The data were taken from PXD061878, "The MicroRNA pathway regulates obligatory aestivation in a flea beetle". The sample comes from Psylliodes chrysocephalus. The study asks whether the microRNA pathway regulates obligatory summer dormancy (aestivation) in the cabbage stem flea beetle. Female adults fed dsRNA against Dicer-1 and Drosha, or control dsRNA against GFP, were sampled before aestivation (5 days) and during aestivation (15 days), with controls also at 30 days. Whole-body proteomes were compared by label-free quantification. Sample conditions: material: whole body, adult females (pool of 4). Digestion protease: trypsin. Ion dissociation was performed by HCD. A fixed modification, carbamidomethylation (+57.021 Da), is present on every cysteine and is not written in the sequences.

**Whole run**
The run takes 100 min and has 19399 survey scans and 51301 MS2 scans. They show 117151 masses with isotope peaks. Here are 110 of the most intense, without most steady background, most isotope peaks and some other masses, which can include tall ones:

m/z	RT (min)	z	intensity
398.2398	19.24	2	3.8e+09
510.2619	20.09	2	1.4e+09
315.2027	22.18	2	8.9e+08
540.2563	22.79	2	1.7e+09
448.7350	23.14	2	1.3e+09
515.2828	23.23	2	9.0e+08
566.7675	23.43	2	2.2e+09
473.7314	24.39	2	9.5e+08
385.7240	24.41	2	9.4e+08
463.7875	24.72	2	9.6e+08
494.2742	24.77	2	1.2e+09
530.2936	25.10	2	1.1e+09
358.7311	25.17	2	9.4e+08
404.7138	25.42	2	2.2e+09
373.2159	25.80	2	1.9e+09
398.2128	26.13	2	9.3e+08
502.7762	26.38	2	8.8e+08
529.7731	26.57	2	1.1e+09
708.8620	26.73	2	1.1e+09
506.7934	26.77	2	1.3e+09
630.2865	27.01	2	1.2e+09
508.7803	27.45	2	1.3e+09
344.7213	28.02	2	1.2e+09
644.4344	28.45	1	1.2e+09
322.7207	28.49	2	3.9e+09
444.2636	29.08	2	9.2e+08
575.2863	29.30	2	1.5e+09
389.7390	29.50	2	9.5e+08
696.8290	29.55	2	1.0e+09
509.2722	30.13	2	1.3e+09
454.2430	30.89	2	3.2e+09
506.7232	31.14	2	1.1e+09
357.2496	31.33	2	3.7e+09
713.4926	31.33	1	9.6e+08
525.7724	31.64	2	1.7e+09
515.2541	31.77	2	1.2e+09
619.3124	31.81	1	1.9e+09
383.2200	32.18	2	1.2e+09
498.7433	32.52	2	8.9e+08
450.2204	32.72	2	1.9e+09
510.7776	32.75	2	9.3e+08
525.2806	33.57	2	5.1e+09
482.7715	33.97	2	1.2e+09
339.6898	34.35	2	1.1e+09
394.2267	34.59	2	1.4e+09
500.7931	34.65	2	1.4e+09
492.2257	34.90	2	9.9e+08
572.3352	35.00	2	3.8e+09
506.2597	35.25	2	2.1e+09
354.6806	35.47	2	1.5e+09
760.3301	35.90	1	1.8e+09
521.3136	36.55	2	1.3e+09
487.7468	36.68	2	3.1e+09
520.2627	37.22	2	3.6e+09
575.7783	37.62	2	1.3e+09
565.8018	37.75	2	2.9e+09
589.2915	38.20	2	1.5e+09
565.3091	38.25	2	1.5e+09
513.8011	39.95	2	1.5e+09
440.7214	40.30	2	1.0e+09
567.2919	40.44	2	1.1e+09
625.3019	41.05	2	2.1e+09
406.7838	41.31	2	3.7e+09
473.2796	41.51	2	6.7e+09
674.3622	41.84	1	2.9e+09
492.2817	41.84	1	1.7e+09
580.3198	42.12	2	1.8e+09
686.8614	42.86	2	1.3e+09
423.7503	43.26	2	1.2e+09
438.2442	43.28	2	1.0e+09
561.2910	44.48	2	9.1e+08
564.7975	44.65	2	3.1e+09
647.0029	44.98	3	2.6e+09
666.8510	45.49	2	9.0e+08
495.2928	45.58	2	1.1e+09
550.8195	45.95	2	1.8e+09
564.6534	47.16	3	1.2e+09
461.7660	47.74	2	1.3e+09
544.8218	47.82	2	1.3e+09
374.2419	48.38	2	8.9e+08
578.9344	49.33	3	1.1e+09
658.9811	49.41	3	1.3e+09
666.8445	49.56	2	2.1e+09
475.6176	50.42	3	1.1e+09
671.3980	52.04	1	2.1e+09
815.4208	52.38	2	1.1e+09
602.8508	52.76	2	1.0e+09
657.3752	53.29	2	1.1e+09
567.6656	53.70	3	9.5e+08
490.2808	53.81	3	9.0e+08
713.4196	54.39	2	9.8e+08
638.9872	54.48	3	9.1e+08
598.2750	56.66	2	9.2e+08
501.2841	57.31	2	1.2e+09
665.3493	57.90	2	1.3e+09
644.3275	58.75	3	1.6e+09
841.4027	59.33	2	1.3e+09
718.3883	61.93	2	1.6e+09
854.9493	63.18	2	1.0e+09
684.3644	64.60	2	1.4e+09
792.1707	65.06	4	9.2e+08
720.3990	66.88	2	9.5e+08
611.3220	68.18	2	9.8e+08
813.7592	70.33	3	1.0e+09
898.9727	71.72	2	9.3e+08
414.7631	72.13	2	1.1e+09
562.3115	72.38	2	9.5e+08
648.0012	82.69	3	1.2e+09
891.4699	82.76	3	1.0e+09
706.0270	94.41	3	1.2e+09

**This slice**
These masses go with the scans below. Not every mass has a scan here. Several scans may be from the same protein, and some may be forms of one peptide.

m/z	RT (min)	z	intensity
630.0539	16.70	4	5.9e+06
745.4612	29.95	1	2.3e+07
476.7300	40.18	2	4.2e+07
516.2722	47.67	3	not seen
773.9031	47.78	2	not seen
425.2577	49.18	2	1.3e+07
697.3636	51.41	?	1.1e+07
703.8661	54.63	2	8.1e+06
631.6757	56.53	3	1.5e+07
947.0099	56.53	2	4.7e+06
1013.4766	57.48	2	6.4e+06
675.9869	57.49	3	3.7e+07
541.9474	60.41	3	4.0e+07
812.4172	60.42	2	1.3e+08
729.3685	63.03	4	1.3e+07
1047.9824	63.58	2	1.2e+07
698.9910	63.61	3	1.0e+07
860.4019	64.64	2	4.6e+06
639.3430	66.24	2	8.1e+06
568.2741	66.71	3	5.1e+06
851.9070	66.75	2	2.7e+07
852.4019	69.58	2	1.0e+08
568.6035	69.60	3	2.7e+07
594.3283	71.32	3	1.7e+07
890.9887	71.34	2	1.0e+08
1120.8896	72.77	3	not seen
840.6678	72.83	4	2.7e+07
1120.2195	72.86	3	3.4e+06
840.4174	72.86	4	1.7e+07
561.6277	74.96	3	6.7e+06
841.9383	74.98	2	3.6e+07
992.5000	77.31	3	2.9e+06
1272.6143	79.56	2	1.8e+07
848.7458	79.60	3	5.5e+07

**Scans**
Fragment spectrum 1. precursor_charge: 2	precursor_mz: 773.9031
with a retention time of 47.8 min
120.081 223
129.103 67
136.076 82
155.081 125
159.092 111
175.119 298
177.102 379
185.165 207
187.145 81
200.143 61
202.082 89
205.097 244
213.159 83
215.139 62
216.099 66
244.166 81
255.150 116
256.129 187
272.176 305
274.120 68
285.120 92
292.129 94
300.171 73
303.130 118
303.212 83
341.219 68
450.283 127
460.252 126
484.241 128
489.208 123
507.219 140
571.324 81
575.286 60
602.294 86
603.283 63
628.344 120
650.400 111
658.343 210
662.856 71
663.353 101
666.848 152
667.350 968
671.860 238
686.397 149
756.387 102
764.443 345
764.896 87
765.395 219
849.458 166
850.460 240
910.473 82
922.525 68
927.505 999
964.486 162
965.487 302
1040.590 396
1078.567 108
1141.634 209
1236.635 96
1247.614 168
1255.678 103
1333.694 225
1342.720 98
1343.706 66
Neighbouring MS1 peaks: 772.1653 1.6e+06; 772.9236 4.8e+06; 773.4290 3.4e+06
Likeliest peptide: GFSNTIYNSIFKR - 0.99
Protein: Complex III subunit 9 (PSYICH_LOCUS9784, A0A9P0D172)
Peaks accounted for:
| m/z | ion |
|---|---|
| 120.081 | Imm-F |
| 136.076 | Imm-Y |
| 175.119 | y1 |
| 177.102 | a2 |
| 187.145 | internal TI-CO |
| 202.082 | internal SN |
| 205.097 | b2 |
| 215.139 | internal TI |
| 216.099 | internal NT |
| 274.120 | b3-H2O |
| 285.120 | internal SNT-H2O |
| 292.129 | b3 |
| 303.130 | internal SNT |
| 303.212 | y2 |
| 450.283 | y3 |
| 489.208 | b5-H2O |
| 507.219 | b5 |
| 571.324 | y9++ |
| 602.294 | b6-H2O |
| 603.283 | b6-NH3 |
| 628.344 | y10++ |
| 650.400 | y5 |
| 662.856 | y11-H2O++ |
| 663.353 | y11-H2O++ M+1 |
| 671.860 | y11++ |
| 764.443 | y6 |
| 764.896 | parent-H2O++ |
| 765.395 | parent-NH3++ |
| 910.473 | y7-NH3 |
| 927.505 | y7 |
| 1040.590 | y8 |
| 1141.634 | y9 |
| 1255.678 | y10 |
| 1342.720 | y11 |

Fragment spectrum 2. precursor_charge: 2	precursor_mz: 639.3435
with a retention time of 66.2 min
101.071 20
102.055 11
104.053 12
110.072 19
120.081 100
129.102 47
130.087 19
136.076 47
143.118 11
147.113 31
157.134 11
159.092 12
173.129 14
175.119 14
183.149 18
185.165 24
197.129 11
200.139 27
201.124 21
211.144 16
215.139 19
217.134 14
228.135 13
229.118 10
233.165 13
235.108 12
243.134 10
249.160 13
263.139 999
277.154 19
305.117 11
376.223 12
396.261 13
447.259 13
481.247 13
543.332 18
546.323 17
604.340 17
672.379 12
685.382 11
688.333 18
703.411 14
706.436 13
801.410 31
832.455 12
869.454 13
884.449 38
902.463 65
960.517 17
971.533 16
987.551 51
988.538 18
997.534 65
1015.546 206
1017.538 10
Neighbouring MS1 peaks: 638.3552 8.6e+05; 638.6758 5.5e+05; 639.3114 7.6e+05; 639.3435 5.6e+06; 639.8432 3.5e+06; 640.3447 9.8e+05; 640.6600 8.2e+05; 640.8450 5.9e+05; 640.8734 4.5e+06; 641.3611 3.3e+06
Likeliest peptide: KGPLFEETLPF - 0.99
Protein: glutathione transferase (PSYICH_LOCUS1989, A0A9P0G3H6)
Peaks accounted for:
| m/z | ion |
|---|---|
| 102.055 | Imm-E |
| 120.081 | Imm-F |
| 183.149 | internal PL-CO |
| 197.129 | internal TL-H2O |
| 211.144 | internal PL |
| 215.139 | internal TL |
| 263.139 | y2 |
| 376.223 | y3 |
| 396.261 | b4 |
| 543.332 | b5 |
| 672.379 | b6 |
| 801.410 | b7 |
| 884.449 | b8-H2O |
| 902.463 | b8 |
| 987.551 | a9 |
| 997.534 | b9-H2O |
| 1015.546 | b9 |

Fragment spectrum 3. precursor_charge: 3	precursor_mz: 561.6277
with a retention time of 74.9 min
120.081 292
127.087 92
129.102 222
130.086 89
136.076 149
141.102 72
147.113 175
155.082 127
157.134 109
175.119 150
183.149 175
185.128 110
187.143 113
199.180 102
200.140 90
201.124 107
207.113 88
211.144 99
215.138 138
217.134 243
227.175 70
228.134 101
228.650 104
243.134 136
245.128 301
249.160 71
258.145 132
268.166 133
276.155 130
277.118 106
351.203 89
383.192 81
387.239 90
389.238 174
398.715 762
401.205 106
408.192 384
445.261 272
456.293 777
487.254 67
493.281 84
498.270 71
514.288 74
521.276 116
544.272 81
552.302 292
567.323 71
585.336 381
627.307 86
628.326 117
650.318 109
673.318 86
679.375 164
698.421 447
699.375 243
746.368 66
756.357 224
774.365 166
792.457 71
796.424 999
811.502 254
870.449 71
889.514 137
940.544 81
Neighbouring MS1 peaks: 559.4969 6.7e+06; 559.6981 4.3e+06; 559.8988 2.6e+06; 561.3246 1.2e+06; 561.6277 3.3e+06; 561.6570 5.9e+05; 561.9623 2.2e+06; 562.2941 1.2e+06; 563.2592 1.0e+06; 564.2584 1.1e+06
Likeliest peptide: GPLFEETLPFYIEK - 0.99
Protein: glutathione transferase (PSYICH_LOCUS1989, A0A9P0G3H6)
Peaks accounted for:
| m/z | ion |
|---|---|
| 120.081 | Imm-F |
| 127.087 | a2 |
| 129.102 | y1-H2O |
| 130.086 | y1-NH3 |
| 136.076 | Imm-Y |
| 147.113 | y1 |
| 155.082 | b2 |
| 258.145 | y2-H2O |
| 268.166 | b3 |
| 276.155 | y2 |
| 389.238 | y3 |
| 398.715 | y6++ |
| 408.192 | internal PFY |
| 487.254 | internal PLFE |
| 521.276 | internal LPFY |
| 544.272 | b5 |
| 552.302 | y4 |
| 650.318 | internal PFYIE |
| 673.318 | b6 |
| 699.375 | y5 |
| 746.368 | a7 |
| 756.357 | b7-H2O |
| 774.365 | b7 |
| 796.424 | y6 |

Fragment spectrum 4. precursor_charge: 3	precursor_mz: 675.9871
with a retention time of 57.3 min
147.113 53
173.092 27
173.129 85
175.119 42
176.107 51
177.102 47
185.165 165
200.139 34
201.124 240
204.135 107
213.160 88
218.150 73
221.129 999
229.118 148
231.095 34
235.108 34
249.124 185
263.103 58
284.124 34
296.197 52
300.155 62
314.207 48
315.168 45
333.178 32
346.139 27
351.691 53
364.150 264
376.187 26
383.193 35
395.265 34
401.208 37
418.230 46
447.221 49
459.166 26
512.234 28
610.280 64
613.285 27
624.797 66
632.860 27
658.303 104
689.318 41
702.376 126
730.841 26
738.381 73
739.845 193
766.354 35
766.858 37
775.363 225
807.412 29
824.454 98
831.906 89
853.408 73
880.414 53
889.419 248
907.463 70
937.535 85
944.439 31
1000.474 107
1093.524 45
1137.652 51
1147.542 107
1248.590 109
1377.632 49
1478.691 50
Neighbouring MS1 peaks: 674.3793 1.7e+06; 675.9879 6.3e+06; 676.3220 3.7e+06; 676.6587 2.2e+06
Likeliest peptide: TFDLATETFFDKYNEGK - 0.99
Protein: Complex III subunit 9 (PSYICH_LOCUS9784, A0A9P0D172)
Peaks accounted for:
| m/z | ion |
|---|---|
| 147.113 | y1 |
| 173.092 | internal AT |
| 201.124 | internal DL-CO |
| 204.135 | y2 |
| 221.129 | a2 |
| 229.118 | internal DL |
| 235.108 | internal FD-CO |
| 249.124 | b2 |
| 263.103 | internal FD |
| 300.155 | internal DLA |
| 315.168 | y3-H2O |
| 333.178 | y3 |
| 346.139 | b3-H2O |
| 364.150 | b3 |
| 376.187 | internal FDL |
| 447.221 | y4 |
| 610.280 | y5 |
| 624.797 | y10++ |
| 689.318 | y11++ |
| 730.841 | y12-H2O++ |
| 738.381 | y6 |
| 739.845 | y12++ |
| 766.354 | y13-H2O++ |
| 766.858 | y13-H2O++ M+1 |
| 775.363 | y13++ |
| 831.906 | y14++ |
| 853.408 | y7 |
| 880.414 | y15-H2O++ |
| 889.419 | y15++ |
| 1000.474 | y8 |
| 1147.542 | y9 |
| 1248.590 | y10 |
| 1377.632 | y11 |
| 1478.691 | y12 |

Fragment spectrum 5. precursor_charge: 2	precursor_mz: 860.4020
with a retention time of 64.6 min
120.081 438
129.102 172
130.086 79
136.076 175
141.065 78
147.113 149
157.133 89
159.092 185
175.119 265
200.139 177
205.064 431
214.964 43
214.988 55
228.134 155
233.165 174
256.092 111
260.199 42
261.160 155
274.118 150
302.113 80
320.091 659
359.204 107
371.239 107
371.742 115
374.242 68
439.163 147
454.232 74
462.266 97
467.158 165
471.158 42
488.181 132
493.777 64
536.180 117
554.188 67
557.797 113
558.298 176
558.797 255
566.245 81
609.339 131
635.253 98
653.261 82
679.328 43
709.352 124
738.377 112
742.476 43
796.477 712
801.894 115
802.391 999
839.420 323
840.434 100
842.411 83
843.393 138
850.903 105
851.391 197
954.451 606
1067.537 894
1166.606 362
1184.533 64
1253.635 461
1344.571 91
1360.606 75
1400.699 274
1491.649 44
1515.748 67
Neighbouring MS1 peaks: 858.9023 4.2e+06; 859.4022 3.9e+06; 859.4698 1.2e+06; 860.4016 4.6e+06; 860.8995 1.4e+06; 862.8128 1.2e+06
Likeliest peptide: M[Oxidation]GDFSVIDTEFSSIR - 0.99
Protein: SHSP domain-containing protein (PSYICH_LOCUS2266, A0A9P0CE44)
Peaks accounted for:
| m/z | ion |
|---|---|
| 120.081 | Imm-F |
| 141.065 | b2-CH4SO |
| 175.119 | y1 |
| 205.064 | b2 |
| 256.092 | b3-CH4SO |
| 320.091 | b3 |
| 439.163 | a4 |
| 462.266 | y4 |
| 467.158 | b4 |
| 536.180 | b5-H2O |
| 554.188 | b5 |
| 609.339 | y5 |
| 635.253 | b6-H2O |
| 653.261 | b6 |
| 738.377 | y6 |
| 839.420 | y7 |
| 851.391 | parent-H2O++ |
| 954.451 | y8 |
| 1067.537 | y9 |
| 1166.606 | y10 |
| 1253.635 | y11 |
| 1400.699 | y12 |
| 1515.748 | y13 |

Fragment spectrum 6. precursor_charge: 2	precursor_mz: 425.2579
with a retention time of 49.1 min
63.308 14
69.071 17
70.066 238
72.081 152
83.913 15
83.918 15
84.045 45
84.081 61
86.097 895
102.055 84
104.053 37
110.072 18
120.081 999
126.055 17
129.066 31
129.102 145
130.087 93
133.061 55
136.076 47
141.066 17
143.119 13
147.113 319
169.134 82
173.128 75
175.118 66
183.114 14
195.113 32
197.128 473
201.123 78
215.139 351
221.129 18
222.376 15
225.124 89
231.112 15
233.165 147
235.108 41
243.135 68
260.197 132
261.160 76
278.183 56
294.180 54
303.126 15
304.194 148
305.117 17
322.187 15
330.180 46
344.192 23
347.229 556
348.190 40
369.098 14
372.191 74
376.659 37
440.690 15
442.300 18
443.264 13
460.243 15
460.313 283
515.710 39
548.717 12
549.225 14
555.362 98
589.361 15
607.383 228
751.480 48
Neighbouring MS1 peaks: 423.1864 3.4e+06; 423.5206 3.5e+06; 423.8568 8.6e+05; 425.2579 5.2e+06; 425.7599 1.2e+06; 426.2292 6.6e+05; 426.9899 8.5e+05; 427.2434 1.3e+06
Likeliest peptide: ELFLSLK - 0.80
Protein: Uncharacterized protein (PSYICH_LOCUS11645, A0A9P0GF06), if the peptide is right
Peaks accounted for:
| m/z | ion |
|---|---|
| 84.045 | Imm-E-H2O |
| 84.081 | Imm-K-NH3 |
| 86.097 | Imm-L/I |
| 102.055 | a1 |
| 120.081 | Imm-F |
| 129.102 | y1-H2O |
| 130.087 | y1-NH3 |
| 147.113 | y1 |
| 173.128 | internal LS-CO |
| 183.114 | internal LS-H2O |
| 201.123 | internal LS |
| 215.139 | a2 |
| 225.124 | b2-H2O |
| 233.165 | internal LF-CO |
| 243.135 | b2 |
| 260.197 | y2 |
| 261.160 | internal LF |
| 304.194 | y5++ |
| 330.180 | internal FLS-H2O |
| 347.229 | y3 |
| 348.190 | internal FLS |
| 372.191 | b3-H2O |
| 442.300 | y4-H2O |
| 460.313 | y4 |
| 607.383 | y5 |

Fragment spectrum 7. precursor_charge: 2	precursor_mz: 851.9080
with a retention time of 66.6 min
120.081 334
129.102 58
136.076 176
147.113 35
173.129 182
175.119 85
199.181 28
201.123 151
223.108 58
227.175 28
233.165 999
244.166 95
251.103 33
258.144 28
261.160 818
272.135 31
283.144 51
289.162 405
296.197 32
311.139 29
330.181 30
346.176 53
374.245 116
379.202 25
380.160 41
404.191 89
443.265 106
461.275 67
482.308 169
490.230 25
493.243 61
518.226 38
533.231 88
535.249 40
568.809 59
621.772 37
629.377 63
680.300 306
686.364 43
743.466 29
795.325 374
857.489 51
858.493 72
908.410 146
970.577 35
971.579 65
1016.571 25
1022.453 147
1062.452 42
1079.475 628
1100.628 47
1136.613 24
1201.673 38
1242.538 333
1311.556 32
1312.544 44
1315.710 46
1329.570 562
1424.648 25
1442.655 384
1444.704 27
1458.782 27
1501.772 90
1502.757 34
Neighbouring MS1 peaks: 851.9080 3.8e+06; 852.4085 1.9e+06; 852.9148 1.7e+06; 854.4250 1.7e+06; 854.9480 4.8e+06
Likeliest peptide: FILSYGNIDFEDNR - 0.99
Protein: glutathione transferase (PSYICH_LOCUS1989, A0A9P0G3H6)
Peaks accounted for:
| m/z | ion |
|---|---|
| 120.081 | Imm-F |
| 136.076 | Imm-Y |
| 173.129 | internal LS-CO |
| 175.119 | y1 |
| 199.181 | internal IL-CO |
| 201.123 | internal LS |
| 223.108 | internal SY-CO |
| 227.175 | internal IL |
| 233.165 | a2 |
| 251.103 | internal SY |
| 261.160 | b2 |
| 272.135 | y2-NH3 |
| 289.162 | y2 |
| 374.245 | b3 |
| 404.191 | y3 |
| 443.265 | b4-H2O |
| 461.275 | b4 |
| 490.230 | internal NIDF |
| 533.231 | y4 |
| 621.772 | y10++ |
| 680.300 | y5 |
| 795.325 | y6 |
| 908.410 | y7 |
| 1022.453 | y8 |
| 1062.452 | y9-NH3 |
| 1079.475 | y9 |
| 1242.538 | y10 |
| 1311.556 | y11-H2O |
| 1312.544 | y11-NH3 |
| 1329.570 | y11 |
| 1424.648 | y12-H2O |
| 1442.655 | y12 |

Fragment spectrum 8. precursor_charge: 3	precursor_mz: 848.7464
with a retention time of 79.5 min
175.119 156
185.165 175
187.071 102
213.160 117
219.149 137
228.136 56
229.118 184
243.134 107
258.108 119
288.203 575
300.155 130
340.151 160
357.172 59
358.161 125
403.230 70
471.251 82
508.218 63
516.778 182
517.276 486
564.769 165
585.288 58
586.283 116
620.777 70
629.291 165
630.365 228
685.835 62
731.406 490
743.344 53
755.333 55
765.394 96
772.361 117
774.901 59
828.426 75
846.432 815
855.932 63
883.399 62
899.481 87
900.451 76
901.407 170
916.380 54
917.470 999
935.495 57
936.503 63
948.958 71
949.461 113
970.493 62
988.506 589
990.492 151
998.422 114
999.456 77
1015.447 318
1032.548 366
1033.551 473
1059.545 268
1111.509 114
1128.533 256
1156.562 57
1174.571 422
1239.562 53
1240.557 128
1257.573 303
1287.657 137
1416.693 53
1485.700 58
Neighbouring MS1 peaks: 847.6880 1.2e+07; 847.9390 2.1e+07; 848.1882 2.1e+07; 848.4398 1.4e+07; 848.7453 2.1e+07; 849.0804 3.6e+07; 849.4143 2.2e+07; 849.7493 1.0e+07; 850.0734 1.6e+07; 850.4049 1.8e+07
Likeliest peptide: LVGSNDWENLEIDAAADTINDLR - 0.99
Protein: glutathione transferase (PSYICH_LOCUS1989, A0A9P0G3H6)
Peaks accounted for:
| m/z | ion |
|---|---|
| 175.119 | y1 |
| 185.165 | a2 |
| 187.071 | internal DA |
| 213.160 | b2 |
| 228.136 | internal NL |
| 229.118 | internal ID |
| 243.134 | internal LE |
| 258.108 | internal DAA |
| 288.203 | y2 |
| 300.155 | internal IDA |
| 340.151 | internal EID-H2O |
| 358.161 | internal EID |
| 403.230 | y3 |
| 517.276 | y4 |
| 586.283 | b6 |
| 731.406 | y6 |
| 755.333 | b7-NH3 |
| 765.394 | y14++ |
| 772.361 | b7 |
| 828.426 | y7-H2O |
| 846.432 | y7 |
| 883.399 | b8-H2O |
| 900.451 | y8-NH3 |
| 901.407 | b8 |
| 917.470 | y8 |
| 970.493 | y9-H2O |
| 988.506 | y9 |
| 998.422 | b9-NH3 |
| 1015.447 | b9 |
| 1059.545 | y10 |
| 1111.509 | b10-NH3 |
| 1128.533 | b10 |
| 1156.562 | y11-H2O |
| 1174.571 | y11 |
| 1239.562 | b11-H2O |
| 1240.557 | b11-NH3 |
| 1257.573 | b11 |
| 1287.657 | y12 |
| 1416.693 | y13 |
| 1485.700 | b13 |

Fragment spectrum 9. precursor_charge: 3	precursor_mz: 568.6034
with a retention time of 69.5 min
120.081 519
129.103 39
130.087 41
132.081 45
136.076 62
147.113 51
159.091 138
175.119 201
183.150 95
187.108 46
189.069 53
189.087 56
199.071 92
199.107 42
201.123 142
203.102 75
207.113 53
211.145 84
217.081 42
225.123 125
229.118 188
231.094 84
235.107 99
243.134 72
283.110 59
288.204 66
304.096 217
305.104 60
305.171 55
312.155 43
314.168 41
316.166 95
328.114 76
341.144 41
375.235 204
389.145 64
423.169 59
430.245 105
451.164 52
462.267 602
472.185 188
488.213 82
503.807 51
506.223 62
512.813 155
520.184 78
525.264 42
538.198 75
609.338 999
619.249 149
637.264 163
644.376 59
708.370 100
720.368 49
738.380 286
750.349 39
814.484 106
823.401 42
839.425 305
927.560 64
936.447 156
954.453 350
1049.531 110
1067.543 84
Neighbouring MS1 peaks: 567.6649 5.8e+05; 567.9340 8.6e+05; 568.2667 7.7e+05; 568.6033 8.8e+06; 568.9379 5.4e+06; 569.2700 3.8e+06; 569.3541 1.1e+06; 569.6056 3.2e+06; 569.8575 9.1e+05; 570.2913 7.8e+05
Against scan 5, this peptide measures about 16.00 Da lighter. Shared peaks include that scan's y1, y4, y5, y6, y7, y8 and y9. Shifted by that mass: that scan's b2 to 189.069, b3 to 304.096, b4 to 451.164, b5 to 538.198, b6 to 637.264.
Likeliest peptide: MGDFSVIDTEFSSIR - 0.99
Protein: SHSP domain-containing protein (PSYICH_LOCUS2266, A0A9P0CE44)
Peaks accounted for:
| m/z | ion |
|---|---|
| 120.081 | Imm-F |
| 175.119 | y1 |
| 187.108 | internal SV |
| 189.069 | b2 |
| 189.087 | internal DT-CO |
| 199.071 | internal DT-H2O |
| 201.123 | internal SI |
| 207.113 | internal FS-CO |
| 217.081 | internal DT |
| 229.118 | internal ID |
| 235.107 | internal FS |
| 288.204 | y2 |
| 304.096 | b3 |
| 305.171 | y5++ |
| 375.235 | y3 |
| 423.169 | a4 |
| 451.164 | b4 |
| 462.267 | y4 |
| 520.184 | b5-H2O |
| 525.264 | y9-H2O++ |
| 538.198 | b5 |
| 609.338 | y5 |
| 619.249 | b6-H2O |
| 637.264 | b6 |
| 720.368 | y6-H2O |
| 738.380 | y6 |
| 750.349 | b7 |
| 839.425 | y7 |
| 936.447 | y8-H2O |
| 954.453 | y8 |
| 1049.531 | y9-H2O |
| 1067.543 | y9 |

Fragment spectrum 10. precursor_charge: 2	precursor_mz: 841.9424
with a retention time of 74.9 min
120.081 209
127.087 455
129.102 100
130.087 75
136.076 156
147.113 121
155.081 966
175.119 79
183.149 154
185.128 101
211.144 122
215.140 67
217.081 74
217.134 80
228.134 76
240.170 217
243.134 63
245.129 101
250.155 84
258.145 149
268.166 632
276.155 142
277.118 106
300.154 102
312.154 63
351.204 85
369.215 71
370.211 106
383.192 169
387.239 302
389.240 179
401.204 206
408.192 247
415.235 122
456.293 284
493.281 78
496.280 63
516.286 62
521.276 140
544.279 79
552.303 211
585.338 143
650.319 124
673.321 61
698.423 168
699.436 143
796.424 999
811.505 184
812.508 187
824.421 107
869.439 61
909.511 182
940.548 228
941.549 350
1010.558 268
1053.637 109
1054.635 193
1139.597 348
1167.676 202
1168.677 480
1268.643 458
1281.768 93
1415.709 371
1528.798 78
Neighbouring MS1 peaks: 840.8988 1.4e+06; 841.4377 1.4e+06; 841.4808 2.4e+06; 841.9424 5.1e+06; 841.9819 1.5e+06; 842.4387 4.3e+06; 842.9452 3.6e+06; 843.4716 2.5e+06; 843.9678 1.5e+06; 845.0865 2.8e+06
The same neutral mass as scan 3, at another charge and at about the same time. The peaks in common include that scan's b3, b5, b6, y1, y2, y3, y4 and y6.
Likeliest peptide: GPLFEETLPFYIEK - 0.90
Protein: glutathione transferase (PSYICH_LOCUS1989, A0A9P0G3H6)
Peaks accounted for:
| m/z | ion |
|---|---|
| 120.081 | Imm-F |
| 127.087 | a2 |
| 129.102 | y1-H2O |
| 130.087 | y1-NH3 |
| 136.076 | Imm-Y |
| 147.113 | y1 |
| 155.081 | b2 |
| 183.149 | internal PL-CO |
| 211.144 | internal PL |
| 215.140 | internal TL |
| 217.134 | internal PF-CO |
| 240.170 | a3 |
| 243.134 | internal IE |
| 245.129 | internal PF |
| 250.155 | b3-H2O |
| 258.145 | y2-H2O |
| 268.166 | b3 |
| 276.155 | y2 |
| 277.118 | internal FE |
| 387.239 | a4 |
| 389.240 | y3 |
| 408.192 | internal PFY |
| 415.235 | b4 |
| 521.276 | internal LPFY |
| 544.279 | b5 |
| 552.303 | y4 |
| 650.319 | internal PFYIE |
| 673.321 | b6 |
| 796.424 | y6 |
| 869.439 | b8-H2O |
| 909.511 | y7 |
| 1010.558 | y8 |
| 1139.597 | y9 |
| 1268.643 | y10 |
| 1415.709 | y11 |
| 1528.798 | y12 |

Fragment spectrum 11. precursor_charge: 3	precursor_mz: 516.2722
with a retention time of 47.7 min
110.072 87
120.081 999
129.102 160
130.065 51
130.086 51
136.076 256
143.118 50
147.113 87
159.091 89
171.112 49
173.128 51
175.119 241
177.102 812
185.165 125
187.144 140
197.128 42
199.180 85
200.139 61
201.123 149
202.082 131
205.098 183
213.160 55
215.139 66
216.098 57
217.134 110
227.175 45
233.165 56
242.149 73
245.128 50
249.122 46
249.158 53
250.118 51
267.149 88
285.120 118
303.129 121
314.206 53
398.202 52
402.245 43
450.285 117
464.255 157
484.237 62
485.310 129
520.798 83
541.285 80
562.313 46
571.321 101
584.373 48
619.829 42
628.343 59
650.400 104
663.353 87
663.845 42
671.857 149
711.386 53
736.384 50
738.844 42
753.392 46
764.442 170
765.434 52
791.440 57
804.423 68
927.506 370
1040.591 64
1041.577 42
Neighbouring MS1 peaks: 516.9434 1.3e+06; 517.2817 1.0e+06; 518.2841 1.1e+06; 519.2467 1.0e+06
The same neutral mass as scan 1, in a different charge state and at about the same time. The peaks in common include that scan's y3, y5, y6, y7, y8, y9++, y10++ and y11++.
Likeliest peptide: GFSNTIYNSIFKR - 0.99
Protein: Complex III subunit 9 (PSYICH_LOCUS9784, A0A9P0D172)
Peaks accounted for:
| m/z | ion |
|---|---|
| 120.081 | Imm-F |
| 136.076 | Imm-Y |
| 173.128 | internal SI-CO |
| 175.119 | y1 |
| 177.102 | a2 |
| 187.144 | internal TI-CO |
| 197.128 | internal TI-H2O |
| 201.123 | internal SI |
| 202.082 | internal SN |
| 205.098 | b2 |
| 215.139 | internal TI |
| 216.098 | internal NT |
| 217.134 | y3-NH3++ |
| 285.120 | internal SNT-H2O |
| 303.129 | internal SNT |
| 450.285 | y3 |
| 464.255 | y7++ |
| 520.798 | y8++ |
| 562.313 | y9-H2O++ |
| 571.321 | y9++ |
| 619.829 | y10-NH3++ |
| 628.343 | y10++ |
| 650.400 | y5 |
| 663.353 | y11-NH3++ |
| 671.857 | y11++ |
| 736.384 | y12-H2O++ |
| 764.442 | y6 |
| 927.506 | y7 |
| 1040.591 | y8 |

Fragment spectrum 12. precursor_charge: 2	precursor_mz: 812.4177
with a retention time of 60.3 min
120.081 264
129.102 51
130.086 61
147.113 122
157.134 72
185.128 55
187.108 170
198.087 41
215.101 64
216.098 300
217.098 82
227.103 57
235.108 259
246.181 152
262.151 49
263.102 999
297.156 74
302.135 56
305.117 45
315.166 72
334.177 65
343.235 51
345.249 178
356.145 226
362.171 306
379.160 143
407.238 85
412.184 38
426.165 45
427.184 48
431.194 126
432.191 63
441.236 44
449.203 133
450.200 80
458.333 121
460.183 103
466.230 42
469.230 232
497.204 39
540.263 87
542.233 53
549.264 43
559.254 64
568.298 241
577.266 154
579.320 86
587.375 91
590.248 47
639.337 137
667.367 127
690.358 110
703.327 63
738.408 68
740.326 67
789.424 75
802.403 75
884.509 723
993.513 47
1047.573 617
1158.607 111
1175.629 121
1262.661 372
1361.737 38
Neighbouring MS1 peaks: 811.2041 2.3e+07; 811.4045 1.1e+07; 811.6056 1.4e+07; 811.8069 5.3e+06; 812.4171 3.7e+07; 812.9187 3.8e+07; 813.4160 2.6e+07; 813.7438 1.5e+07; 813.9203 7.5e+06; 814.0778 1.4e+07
Likeliest peptide: FDVSQYAPEEIVVK - 0.99
Protein: SHSP domain-containing protein (PSYICH_LOCUS2266, A0A9P0CE44)
Peaks accounted for:
| m/z | ion |
|---|---|
| 120.081 | Imm-F |
| 129.102 | y1-H2O |
| 130.086 | y1-NH3 |
| 147.113 | y1 |
| 187.108 | internal VS |
| 198.087 | internal SQ-H2O |
| 215.101 | internal DV |
| 216.098 | internal SQ |
| 227.103 | internal PE |
| 235.108 | a2 |
| 246.181 | y2 |
| 263.102 | b2 |
| 297.156 | internal VSQ-H2O |
| 302.135 | internal DVS |
| 315.166 | internal VSQ |
| 334.177 | a3 |
| 345.249 | y3 |
| 356.145 | internal PEE |
| 362.171 | b3 |
| 379.160 | internal SQY |
| 407.238 | y7++ |
| 427.184 | internal APEE |
| 431.194 | b4-H2O |
| 449.203 | b4 |
| 450.200 | internal SQYA |
| 458.333 | y4 |
| 469.230 | internal PEEI |
| 549.264 | a5 |
| 559.254 | b5-H2O |
| 568.298 | internal PEEIV |
| 577.266 | b5 |
| 587.375 | y5 |
| 667.367 | internal PEEIVV |
| 740.326 | b6 |
| 884.509 | y8 |
| 1047.573 | y9 |
| 1158.607 | y10-NH3 |
| 1175.629 | y10 |
| 1262.661 | y11 |
| 1361.737 | y12 |

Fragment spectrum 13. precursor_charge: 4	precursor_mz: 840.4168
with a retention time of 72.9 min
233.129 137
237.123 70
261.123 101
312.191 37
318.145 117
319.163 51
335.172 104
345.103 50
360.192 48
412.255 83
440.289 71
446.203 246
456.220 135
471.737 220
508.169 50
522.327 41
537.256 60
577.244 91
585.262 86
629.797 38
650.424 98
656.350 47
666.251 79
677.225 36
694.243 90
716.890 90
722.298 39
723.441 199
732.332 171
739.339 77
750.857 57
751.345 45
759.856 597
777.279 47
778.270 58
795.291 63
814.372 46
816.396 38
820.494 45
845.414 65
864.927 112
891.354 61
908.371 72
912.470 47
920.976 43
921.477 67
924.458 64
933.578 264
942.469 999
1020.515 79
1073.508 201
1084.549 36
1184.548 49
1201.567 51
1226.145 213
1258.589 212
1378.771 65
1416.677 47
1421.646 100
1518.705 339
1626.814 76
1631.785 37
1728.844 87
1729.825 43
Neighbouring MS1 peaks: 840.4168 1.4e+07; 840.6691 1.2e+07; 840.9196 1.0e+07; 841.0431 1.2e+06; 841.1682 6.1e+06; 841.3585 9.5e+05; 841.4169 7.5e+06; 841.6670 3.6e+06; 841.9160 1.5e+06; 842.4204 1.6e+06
Likeliest peptide: ITYDDNWPSVKPTLPLPYGQMPIFEHDGK - 0.99
Protein: glutathione transferase (PSYICH_LOCUS1989, A0A9P0G3H6)
Peaks accounted for:
| m/z | ion |
|---|---|
| 233.129 | internal PY-CO |
| 261.123 | internal PY |
| 312.191 | internal PTL |
| 318.145 | internal PYG |
| 319.163 | y3 |
| 345.103 | internal DDN |
| 360.192 | b3-H2O |
| 412.255 | internal PSVK |
| 440.289 | internal KPTL |
| 446.203 | internal PYGQ |
| 456.220 | y4 |
| 471.737 | y8++ |
| 508.169 | internal YDDN |
| 522.327 | internal PTLPL |
| 537.256 | y9++ |
| 577.244 | internal PYGQM |
| 585.262 | y5 |
| 629.797 | y11++ |
| 722.298 | b6 |
| 732.332 | y6 |
| 739.339 | internal PIFEHD |
| 750.857 | b13-NH3++ |
| 751.345 | y13-NH3++ |
| 759.856 | y13++ |
| 816.396 | y14++ |
| 845.414 | y7 |
| 864.927 | y15++ |
| 891.354 | b7-NH3 |
| 908.371 | b7 |
| 912.470 | b16-NH3++ |
| 920.976 | b16++ |
| 921.477 | b16++ M+1 |
| 924.458 | y8-H2O |
| 942.469 | y8 |
| 1020.515 | y18++ |
| 1073.508 | y9 |
| 1184.548 | y10-NH3 |
| 1201.567 | y10 |
| 1226.145 | y22++ |
| 1258.589 | y11 |
| 1416.677 | b12 |
| 1421.646 | y12 |
| 1518.705 | y13 |
| 1631.785 | y14 |
| 1728.844 | y15 |

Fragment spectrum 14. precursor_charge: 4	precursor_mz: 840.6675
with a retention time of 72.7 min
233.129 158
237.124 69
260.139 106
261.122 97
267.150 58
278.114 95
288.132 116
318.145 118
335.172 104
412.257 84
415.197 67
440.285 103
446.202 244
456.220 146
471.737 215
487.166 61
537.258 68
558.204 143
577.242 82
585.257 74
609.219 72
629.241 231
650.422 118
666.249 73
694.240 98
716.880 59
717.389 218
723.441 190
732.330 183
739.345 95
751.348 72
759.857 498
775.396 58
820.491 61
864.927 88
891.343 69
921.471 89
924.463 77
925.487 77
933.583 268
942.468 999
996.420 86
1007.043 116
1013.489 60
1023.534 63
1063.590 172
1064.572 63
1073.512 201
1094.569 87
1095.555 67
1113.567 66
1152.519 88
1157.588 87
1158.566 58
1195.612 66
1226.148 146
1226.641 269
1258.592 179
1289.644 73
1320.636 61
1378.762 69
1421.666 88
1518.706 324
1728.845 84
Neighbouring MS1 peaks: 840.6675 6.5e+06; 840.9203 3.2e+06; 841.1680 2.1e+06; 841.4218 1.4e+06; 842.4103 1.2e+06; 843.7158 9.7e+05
Likeliest peptide: ITYDDNWPSVKPTLPLPYGQMPIFEHDGK as its M+1 isotope - 0.85
Protein: glutathione transferase (PSYICH_LOCUS1989, A0A9P0G3H6)
Peaks accounted for:
| m/z | ion |
|---|---|
| 233.129 | internal PY-CO |
| 261.122 | internal PY |
| 318.145 | internal PYG |
| 412.257 | internal PSVK |
| 440.285 | internal KPTL |
| 446.202 | internal PYGQ |
| 456.220 | y4 |
| 471.737 | y8++ |
| 537.258 | y9++ |
| 577.242 | internal PYGQM |
| 585.257 | y5 |
| 732.330 | y6 |
| 739.345 | internal PIFEHD |
| 751.348 | y13-NH3++ |
| 759.857 | y13++ |
| 864.927 | y15++ |
| 891.343 | b7-NH3 |
| 921.471 | y16++ |
| 924.463 | y8-H2O |
| 942.468 | y8 |
| 1073.512 | y9 |
| 1226.148 | y22++ |
| 1226.641 | y22++ M+1 |
| 1258.592 | y11 |
| 1421.666 | y12 |
| 1518.706 | y13 |
| 1728.845 | y15 |

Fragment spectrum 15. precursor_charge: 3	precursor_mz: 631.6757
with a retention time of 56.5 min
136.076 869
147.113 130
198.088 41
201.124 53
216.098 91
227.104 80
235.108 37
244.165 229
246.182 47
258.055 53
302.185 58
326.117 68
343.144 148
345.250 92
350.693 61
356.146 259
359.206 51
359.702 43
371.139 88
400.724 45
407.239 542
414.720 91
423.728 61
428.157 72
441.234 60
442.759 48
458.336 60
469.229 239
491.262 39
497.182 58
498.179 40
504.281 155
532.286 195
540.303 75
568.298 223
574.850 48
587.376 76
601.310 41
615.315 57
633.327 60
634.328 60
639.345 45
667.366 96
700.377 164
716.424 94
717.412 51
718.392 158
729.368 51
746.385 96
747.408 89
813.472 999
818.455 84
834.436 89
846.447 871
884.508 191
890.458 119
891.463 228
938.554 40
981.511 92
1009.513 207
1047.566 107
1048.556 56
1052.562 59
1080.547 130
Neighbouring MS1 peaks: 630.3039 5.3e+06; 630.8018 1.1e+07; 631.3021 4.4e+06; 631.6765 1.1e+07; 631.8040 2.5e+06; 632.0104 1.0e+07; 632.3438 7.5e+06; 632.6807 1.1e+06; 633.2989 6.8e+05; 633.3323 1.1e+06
Against scan 12, this peptide measures about 269.18 Da heavier. The peaks in common include that scan's y1, y2, y3, y4, y5, y7++, y8 and y9. Shifted by that mass: scan 12's b2 to 532.286 (b4 here), b4 to 718.392 (b6 here), b5 to 846.447 (b7 here), b6 to 1009.513 (b8 here).
Likeliest peptide: LRFDVSQYAPEEIVVK - 0.99
Protein: SHSP domain-containing protein (PSYICH_LOCUS2266, A0A9P0CE44)
Peaks accounted for:
| m/z | ion |
|---|---|
| 136.076 | Imm-Y |
| 147.113 | y1 |
| 198.088 | internal SQ-H2O |
| 216.098 | internal SQ |
| 227.104 | internal PE |
| 235.108 | internal YA |
| 246.182 | y2 |
| 345.250 | y3 |
| 350.693 | b6-H2O++ |
| 356.146 | internal PEE |
| 359.702 | b6++ |
| 407.239 | y7++ |
| 414.720 | b7-H2O++ |
| 423.728 | b7++ |
| 442.759 | y8++ |
| 458.336 | y4 |
| 469.229 | internal PEEI |
| 532.286 | b4 |
| 568.298 | internal PEEIV |
| 587.376 | y5 |
| 667.366 | internal PEEIVV |
| 700.377 | b6-H2O |
| 716.424 | y6 |
| 718.392 | b6 |
| 813.472 | y7 |
| 818.455 | a7 |
| 846.447 | b7 |
| 884.508 | y8 |
| 890.458 | y15++ |
| 981.511 | a8 |
| 1009.513 | b8 |
| 1047.566 | y9 |
| 1080.547 | b9 |

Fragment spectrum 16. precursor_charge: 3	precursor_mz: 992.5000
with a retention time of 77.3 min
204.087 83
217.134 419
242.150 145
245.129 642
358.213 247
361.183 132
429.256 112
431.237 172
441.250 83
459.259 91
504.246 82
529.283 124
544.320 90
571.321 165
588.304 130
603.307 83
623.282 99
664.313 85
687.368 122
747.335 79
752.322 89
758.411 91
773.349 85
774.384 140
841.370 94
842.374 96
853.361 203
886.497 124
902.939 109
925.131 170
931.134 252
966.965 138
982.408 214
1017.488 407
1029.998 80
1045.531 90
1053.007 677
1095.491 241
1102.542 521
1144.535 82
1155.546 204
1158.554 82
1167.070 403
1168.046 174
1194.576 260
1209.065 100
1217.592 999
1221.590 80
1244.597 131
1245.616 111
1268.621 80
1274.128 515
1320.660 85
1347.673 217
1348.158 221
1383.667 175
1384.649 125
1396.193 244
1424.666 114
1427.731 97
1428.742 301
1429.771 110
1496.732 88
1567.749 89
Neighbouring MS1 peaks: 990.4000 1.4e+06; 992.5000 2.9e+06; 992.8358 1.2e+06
Likeliest peptide: no reliable match

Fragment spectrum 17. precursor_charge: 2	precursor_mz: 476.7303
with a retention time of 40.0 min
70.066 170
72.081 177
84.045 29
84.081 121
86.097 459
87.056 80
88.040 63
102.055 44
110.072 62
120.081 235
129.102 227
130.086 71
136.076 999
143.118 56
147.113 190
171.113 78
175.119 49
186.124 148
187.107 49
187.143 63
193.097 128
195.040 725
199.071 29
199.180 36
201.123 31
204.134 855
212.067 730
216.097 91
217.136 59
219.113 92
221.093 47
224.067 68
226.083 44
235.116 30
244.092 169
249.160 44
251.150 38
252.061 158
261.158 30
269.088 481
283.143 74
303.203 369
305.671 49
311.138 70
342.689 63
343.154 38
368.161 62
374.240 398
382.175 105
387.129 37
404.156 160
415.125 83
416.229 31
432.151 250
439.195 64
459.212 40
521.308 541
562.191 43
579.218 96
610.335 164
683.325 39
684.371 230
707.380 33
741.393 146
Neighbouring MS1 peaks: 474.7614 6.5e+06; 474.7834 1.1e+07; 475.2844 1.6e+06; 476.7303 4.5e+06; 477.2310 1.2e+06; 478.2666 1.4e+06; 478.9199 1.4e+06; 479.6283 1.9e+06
Likeliest peptide: N[Ammonia-loss]NGYFAVGK - 0.35; else NN[Ammonia-loss]GYFAVGK - 0.35
Protein: glutathione transferase (PSYICH_LOCUS1989, A0A9P0G3H6), if the peptide is right
Peaks accounted for (first sequence):
| m/z | ion |
|---|---|
| 72.081 | Imm-V |
| 84.081 | Imm-K-NH3 |
| 87.056 | Imm-N |
| 120.081 | Imm-F |
| 129.102 | y1-H2O |
| 130.086 | y1-NH3 |
| 136.076 | Imm-Y |
| 143.118 | internal AV-CO |
| 147.113 | y1 |
| 171.113 | internal AV |
| 186.124 | y2-H2O |
| 187.107 | y2-NH3 |
| 193.097 | internal GY-CO |
| 195.040 | b2-NH3 |
| 204.134 | y2 |
| 212.067 | b2 |
| 219.113 | internal FA |
| 221.093 | internal GY |
| 252.061 | b3-NH3 |
| 261.158 | y5++ |
| 269.088 | b3 |
| 283.143 | internal YF-CO |
| 303.203 | y3 |
| 311.138 | internal YF |
| 342.689 | y6++ |
| 368.161 | internal GYF |
| 374.240 | y4 |
| 382.175 | internal YFA |
| 404.156 | a4 |
| 415.125 | b4-NH3 |
| 432.151 | b4 |
| 439.195 | internal GYFA |
| 521.308 | y5 |
| 562.191 | b5-NH3 |
| 579.218 | b5 |
| 684.371 | y6 |
| 741.393 | y7 |

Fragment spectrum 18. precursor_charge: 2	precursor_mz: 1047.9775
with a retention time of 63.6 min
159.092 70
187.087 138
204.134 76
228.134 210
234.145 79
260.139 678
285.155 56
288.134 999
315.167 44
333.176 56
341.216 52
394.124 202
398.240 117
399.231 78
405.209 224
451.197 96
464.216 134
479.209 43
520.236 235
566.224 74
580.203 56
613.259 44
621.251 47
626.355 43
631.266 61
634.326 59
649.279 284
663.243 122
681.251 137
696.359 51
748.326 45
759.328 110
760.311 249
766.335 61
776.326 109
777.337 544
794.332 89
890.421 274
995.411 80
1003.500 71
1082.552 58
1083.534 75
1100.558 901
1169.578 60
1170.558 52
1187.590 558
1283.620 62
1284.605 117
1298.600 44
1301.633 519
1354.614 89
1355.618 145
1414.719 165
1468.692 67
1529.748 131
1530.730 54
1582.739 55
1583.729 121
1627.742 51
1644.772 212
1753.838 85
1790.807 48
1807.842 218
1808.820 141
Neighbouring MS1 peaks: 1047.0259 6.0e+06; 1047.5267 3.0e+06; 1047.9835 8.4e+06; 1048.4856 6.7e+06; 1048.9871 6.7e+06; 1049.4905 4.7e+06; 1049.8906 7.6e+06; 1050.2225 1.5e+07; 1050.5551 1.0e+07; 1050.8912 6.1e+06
Likeliest peptide: TWYDDLNSPLIQEDGNSK - 0.90
Protein: SHSP domain-containing protein (PSYICH_LOCUS2266, A0A9P0CE44)
Peaks accounted for:
| m/z | ion |
|---|---|
| 159.092 | Imm-W |
| 234.145 | y2 |
| 260.139 | a2 |
| 288.134 | b2 |
| 315.167 | internal LNS |
| 394.124 | internal YDD |
| 405.209 | y4 |
| 451.197 | b3 |
| 520.236 | y5 |
| 566.224 | b4 |
| 580.203 | internal WYDD |
| 631.266 | y6-H2O |
| 649.279 | y6 |
| 663.243 | b5-H2O |
| 681.251 | b5 |
| 696.359 | internal PLIQED |
| 759.328 | y7-H2O |
| 760.311 | y7-NH3 |
| 766.335 | a6 |
| 776.326 | b6-H2O |
| 777.337 | y7 |
| 794.332 | b6 |
| 890.421 | y8 |
| 995.411 | b8 |
| 1003.500 | y9 |
| 1082.552 | y10-H2O |
| 1083.534 | y10-NH3 |
| 1100.558 | y10 |
| 1169.578 | y11-H2O |
| 1170.558 | y11-NH3 |
| 1187.590 | y11 |
| 1283.620 | y12-H2O |
| 1284.605 | y12-NH3 |
| 1301.633 | y12 |
| 1414.719 | y13 |
| 1529.748 | y14 |
| 1627.742 | y15-NH3 |
| 1644.772 | y15 |
| 1790.807 | y16-NH3 |
| 1807.842 | y16 |
Likely interfering peptide: GAVIGIDLGTTNSCVAVMEGK (2+, m/z 1046.53): y2 204.134, b3 228.134, y3 333.176, b4 341.216, b5 398.240, y4 464.216, b7 626.355, y6 634.326

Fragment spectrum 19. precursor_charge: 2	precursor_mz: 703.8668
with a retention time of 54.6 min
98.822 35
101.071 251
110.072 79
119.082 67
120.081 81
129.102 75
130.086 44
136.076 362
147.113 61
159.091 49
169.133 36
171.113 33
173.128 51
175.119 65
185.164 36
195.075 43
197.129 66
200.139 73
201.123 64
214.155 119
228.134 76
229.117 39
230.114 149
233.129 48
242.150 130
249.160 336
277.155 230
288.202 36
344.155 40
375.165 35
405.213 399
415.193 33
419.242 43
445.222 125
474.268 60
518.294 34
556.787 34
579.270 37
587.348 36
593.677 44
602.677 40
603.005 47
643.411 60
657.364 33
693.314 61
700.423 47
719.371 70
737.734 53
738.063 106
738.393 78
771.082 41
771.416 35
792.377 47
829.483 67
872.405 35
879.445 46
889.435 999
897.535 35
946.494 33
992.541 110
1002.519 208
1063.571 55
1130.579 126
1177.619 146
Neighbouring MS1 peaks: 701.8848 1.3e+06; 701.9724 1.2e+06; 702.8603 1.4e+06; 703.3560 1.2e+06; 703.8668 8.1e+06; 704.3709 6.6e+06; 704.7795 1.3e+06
Likeliest peptide: TQNAYELLGELR - 0.99
Protein: Argonaute 3 (PSYICH_LOCUS14977, A0A9P0DC16)
Peaks accounted for:
| m/z | ion |
|---|---|
| 101.071 | Imm-Q |
| 136.076 | Imm-Y |
| 175.119 | y1 |
| 230.114 | b2 |
| 288.202 | y2 |
| 344.155 | b3 |
| 415.193 | b4 |
| 474.268 | y4 |
| 587.348 | y5 |
| 700.423 | y6 |
| 829.483 | y7 |
| 992.541 | y8 |
| 1063.571 | y9 |
| 1177.619 | y10 |

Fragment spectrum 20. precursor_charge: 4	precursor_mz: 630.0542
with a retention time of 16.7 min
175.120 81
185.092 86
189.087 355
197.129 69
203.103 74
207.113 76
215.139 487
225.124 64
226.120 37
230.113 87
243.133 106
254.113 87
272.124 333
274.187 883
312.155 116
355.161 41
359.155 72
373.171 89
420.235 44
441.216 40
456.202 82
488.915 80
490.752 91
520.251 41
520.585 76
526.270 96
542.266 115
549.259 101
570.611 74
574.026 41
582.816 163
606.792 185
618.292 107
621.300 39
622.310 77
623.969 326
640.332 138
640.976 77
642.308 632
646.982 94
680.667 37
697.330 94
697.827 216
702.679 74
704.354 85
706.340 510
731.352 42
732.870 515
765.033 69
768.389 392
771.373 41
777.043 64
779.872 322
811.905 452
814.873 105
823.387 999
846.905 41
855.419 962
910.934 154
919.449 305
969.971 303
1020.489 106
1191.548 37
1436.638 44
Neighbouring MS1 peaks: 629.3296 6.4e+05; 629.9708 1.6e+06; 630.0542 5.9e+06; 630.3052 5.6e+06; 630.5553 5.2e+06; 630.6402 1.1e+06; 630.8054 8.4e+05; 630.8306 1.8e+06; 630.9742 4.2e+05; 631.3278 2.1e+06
Likeliest peptide: STTSTTTQSSAGQDLAHRPSNDVR - 0.99
Protein: SHSP domain-containing protein (PSYICH_LOCUS2266, A0A9P0CE44)
Peaks accounted for:
| m/z | ion |
|---|---|
| 175.120 | y1 |
| 185.092 | internal PS |
| 189.087 | b2 |
| 203.103 | internal TT |
| 230.113 | internal TQ |
| 272.124 | b3-H2O |
| 274.187 | y2 |
| 359.155 | b4-H2O |
| 488.915 | y13+++ |
| 490.752 | y8++ |
| 526.270 | y9++ |
| 570.611 | y16+++ |
| 582.816 | y10++ |
| 640.332 | y11++ |
| 646.982 | y18+++ |
| 680.667 | y19+++ |
| 704.354 | y12++ |
| 732.870 | y13++ |
| 768.389 | y14++ |
| 777.043 | y22+++ |
| 811.905 | y15++ |
| 846.905 | y16-NH3++ |
| 855.419 | y16++ |
| 910.934 | y17-NH3++ |
| 919.449 | y17++ |
| 969.971 | y18++ |
| 1020.489 | y19++ |

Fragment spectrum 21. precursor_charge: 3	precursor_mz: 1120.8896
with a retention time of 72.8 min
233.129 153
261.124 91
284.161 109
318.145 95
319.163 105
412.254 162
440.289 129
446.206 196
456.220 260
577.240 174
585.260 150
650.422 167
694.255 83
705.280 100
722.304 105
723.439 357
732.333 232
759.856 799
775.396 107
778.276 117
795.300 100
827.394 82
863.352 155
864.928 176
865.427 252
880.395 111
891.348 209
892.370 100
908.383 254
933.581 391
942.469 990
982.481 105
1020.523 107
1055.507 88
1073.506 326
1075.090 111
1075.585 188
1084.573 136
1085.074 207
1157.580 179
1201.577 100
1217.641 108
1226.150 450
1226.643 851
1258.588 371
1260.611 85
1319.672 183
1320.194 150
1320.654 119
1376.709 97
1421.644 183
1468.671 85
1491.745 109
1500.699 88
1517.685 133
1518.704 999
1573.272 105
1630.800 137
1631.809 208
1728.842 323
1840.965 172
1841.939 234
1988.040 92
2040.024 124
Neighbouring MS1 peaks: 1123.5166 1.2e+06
Likeliest peptide: ITYDDNWPSVKPTLPLPYGQMPIFEHDGK as its M+2 isotope - 0.99
Protein: glutathione transferase (PSYICH_LOCUS1989, A0A9P0G3H6)
Peaks accounted for:
| m/z | ion |
|---|---|
| 233.129 | internal PY-CO |
| 261.124 | internal PY |
| 284.161 | internal PSV |
| 318.145 | internal PYG |
| 319.163 | y3 |
| 412.254 | internal PSVK |
| 440.289 | internal KPTL |
| 446.206 | internal PYGQ |
| 456.220 | y4 |
| 585.260 | y5 |
| 705.280 | b6-NH3 |
| 722.304 | b6 |
| 732.333 | y6 |
| 759.856 | y13++ |
| 827.394 | y7-H2O |
| 864.928 | y15++ |
| 865.427 | y15++ M+1 |
| 891.348 | b7-NH3 |
| 908.383 | b7 |
| 942.469 | y8 |
| 1020.523 | y18++ |
| 1055.507 | y9-H2O |
| 1073.506 | y9 |
| 1084.573 | y19++ |
| 1085.074 | y19++ M+1 |
| 1201.577 | y10 |
| 1217.641 | y22-NH3++ |
| 1226.150 | y22++ |
| 1226.643 | y22++ M+1 |
| 1258.588 | y11 |
| 1421.644 | y12 |
| 1500.699 | b13-NH3 |
| 1518.704 | y13 |
| 1630.800 | b14 |
| 1631.809 | y14 |
| 1728.842 | y15 |
| 1840.965 | b16 |
| 1841.939 | y16 |
| 2040.024 | y18 |

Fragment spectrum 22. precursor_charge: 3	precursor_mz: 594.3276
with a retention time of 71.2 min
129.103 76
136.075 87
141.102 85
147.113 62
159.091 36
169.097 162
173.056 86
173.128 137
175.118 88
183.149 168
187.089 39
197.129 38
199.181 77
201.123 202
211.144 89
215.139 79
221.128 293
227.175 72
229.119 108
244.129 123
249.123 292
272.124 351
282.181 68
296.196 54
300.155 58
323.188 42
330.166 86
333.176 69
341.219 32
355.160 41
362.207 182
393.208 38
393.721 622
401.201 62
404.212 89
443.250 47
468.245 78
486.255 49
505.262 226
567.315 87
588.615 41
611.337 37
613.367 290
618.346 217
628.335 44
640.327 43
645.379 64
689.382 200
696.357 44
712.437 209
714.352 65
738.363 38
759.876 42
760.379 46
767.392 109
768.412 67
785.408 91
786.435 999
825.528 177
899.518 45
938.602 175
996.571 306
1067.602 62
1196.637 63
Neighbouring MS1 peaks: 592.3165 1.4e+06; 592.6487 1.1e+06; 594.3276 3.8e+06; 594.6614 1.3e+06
Likeliest peptide: DGVLTVEAPLPAITAGEK - 0.99
Protein: SHSP domain-containing protein (PSYICH_LOCUS2266, A0A9P0CE44)
Peaks accounted for:
| m/z | ion |
|---|---|
| 129.103 | y1-H2O |
| 141.102 | internal AP-CO |
| 147.113 | y1 |
| 169.097 | internal AP |
| 173.056 | b2 |
| 173.128 | internal TV-CO |
| 183.149 | internal PL-CO |
| 197.129 | internal LT-H2O |
| 201.123 | internal TV |
| 211.144 | internal PL |
| 215.139 | internal LT |
| 229.119 | internal VE |
| 244.129 | a3 |
| 272.124 | b3 |
| 282.181 | internal APL |
| 300.155 | internal VEA |
| 330.166 | internal TVE |
| 333.176 | y3 |
| 393.721 | y8++ |
| 401.201 | internal TVEA |
| 404.212 | y4 |
| 443.250 | internal LTVE |
| 468.245 | b5-H2O |
| 486.255 | b5 |
| 505.262 | y5 |
| 567.315 | b6-H2O |
| 618.346 | y6 |
| 689.382 | y7 |
| 696.357 | b7-H2O |
| 767.392 | b8-H2O |
| 785.408 | b8 |
| 786.435 | y8 |
| 899.518 | y9 |
| 996.571 | y10 |
| 1067.602 | y11 |

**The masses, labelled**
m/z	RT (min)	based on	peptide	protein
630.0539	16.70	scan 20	STTSTTTQSSAGQDLAHRPSNDVR	SHSP domain-containing protein (A0A9P0CE44)
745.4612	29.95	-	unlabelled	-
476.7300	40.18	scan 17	N[Ammonia-loss]NGYFAVGK (only a guess)	glutathione transferase (A0A9P0G3H6), if the peptide is right
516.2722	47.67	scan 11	GFSNTIYNSIFKR	Complex III subunit 9 (A0A9P0D172)
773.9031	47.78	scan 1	GFSNTIYNSIFKR	Complex III subunit 9 (A0A9P0D172)
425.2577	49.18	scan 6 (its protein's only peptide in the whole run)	ELFLSLK (uncertain)	Uncharacterized protein (A0A9P0GF06), if the peptide is right (rests on one peptide)
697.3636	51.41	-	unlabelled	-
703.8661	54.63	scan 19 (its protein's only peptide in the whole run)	TQNAYELLGELR	Argonaute 3 (A0A9P0DC16) (rests on one peptide)
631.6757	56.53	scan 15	LRFDVSQYAPEEIVVK	SHSP domain-containing protein (A0A9P0CE44)
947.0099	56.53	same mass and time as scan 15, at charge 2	LRFDVSQYAPEEIVVK	SHSP domain-containing protein (A0A9P0CE44)
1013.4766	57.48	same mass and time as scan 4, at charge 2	TFDLATETFFDKYNEGK	Complex III subunit 9 (A0A9P0D172)
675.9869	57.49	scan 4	TFDLATETFFDKYNEGK	Complex III subunit 9 (A0A9P0D172)
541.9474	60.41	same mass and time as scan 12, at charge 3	FDVSQYAPEEIVVK	SHSP domain-containing protein (A0A9P0CE44)
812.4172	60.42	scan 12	FDVSQYAPEEIVVK	SHSP domain-containing protein (A0A9P0CE44)
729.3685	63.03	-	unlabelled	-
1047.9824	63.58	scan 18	TWYDDLNSPLIQEDGNSK	SHSP domain-containing protein (A0A9P0CE44)
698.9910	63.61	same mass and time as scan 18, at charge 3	TWYDDLNSPLIQEDGNSK	SHSP domain-containing protein (A0A9P0CE44)
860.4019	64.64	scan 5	M[Oxidation]GDFSVIDTEFSSIR	SHSP domain-containing protein (A0A9P0CE44)
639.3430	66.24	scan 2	KGPLFEETLPF	glutathione transferase (A0A9P0G3H6)
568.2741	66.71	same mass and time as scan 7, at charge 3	FILSYGNIDFEDNR	glutathione transferase (A0A9P0G3H6)
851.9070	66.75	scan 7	FILSYGNIDFEDNR	glutathione transferase (A0A9P0G3H6)
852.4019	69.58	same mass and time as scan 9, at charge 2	MGDFSVIDTEFSSIR	SHSP domain-containing protein (A0A9P0CE44)
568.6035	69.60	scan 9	MGDFSVIDTEFSSIR	SHSP domain-containing protein (A0A9P0CE44)
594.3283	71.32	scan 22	DGVLTVEAPLPAITAGEK	SHSP domain-containing protein (A0A9P0CE44)
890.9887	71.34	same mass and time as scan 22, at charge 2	DGVLTVEAPLPAITAGEK	SHSP domain-containing protein (A0A9P0CE44)
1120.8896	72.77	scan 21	ITYDDNWPSVKPTLPLPYGQMPIFEHDGK as its M+2 isotope	glutathione transferase (A0A9P0G3H6)
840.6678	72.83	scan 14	ITYDDNWPSVKPTLPLPYGQMPIFEHDGK as its M+1 isotope	glutathione transferase (A0A9P0G3H6)
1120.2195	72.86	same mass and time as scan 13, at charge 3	ITYDDNWPSVKPTLPLPYGQMPIFEHDGK	glutathione transferase (A0A9P0G3H6)
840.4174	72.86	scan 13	ITYDDNWPSVKPTLPLPYGQMPIFEHDGK	glutathione transferase (A0A9P0G3H6)
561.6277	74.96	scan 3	GPLFEETLPFYIEK	glutathione transferase (A0A9P0G3H6)
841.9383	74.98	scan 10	GPLFEETLPFYIEK	glutathione transferase (A0A9P0G3H6)
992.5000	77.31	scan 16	unlabelled	-
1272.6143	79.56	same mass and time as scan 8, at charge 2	LVGSNDWENLEIDAAADTINDLR	glutathione transferase (A0A9P0G3H6)
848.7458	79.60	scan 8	LVGSNDWENLEIDAAADTINDLR	glutathione transferase (A0A9P0G3H6)

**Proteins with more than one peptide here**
- Scans 1, 4 and 11: 2 peptides of Complex III subunit 9 (PSYICH_LOCUS9784, A0A9P0D172). These scans cover residues 2-14 and 32-48 of its 58 residues.
- Scans 2, 3, 7, 8, 10, 13, 14 and 21: 5 peptides of glutathione transferase (PSYICH_LOCUS1989, A0A9P0G3H6). These scans cover residues 21-63, 81-103 and 122-136 of its 207 residues. Scan 17 may belong here too.
- Scans 5, 9, 12, 15, 18, 20 and 22: 6 peptides of SHSP domain-containing protein (PSYICH_LOCUS2266, A0A9P0CE44). These scans cover residues 13-27, 59-100, 104-119 and 166-183 of its 189 residues.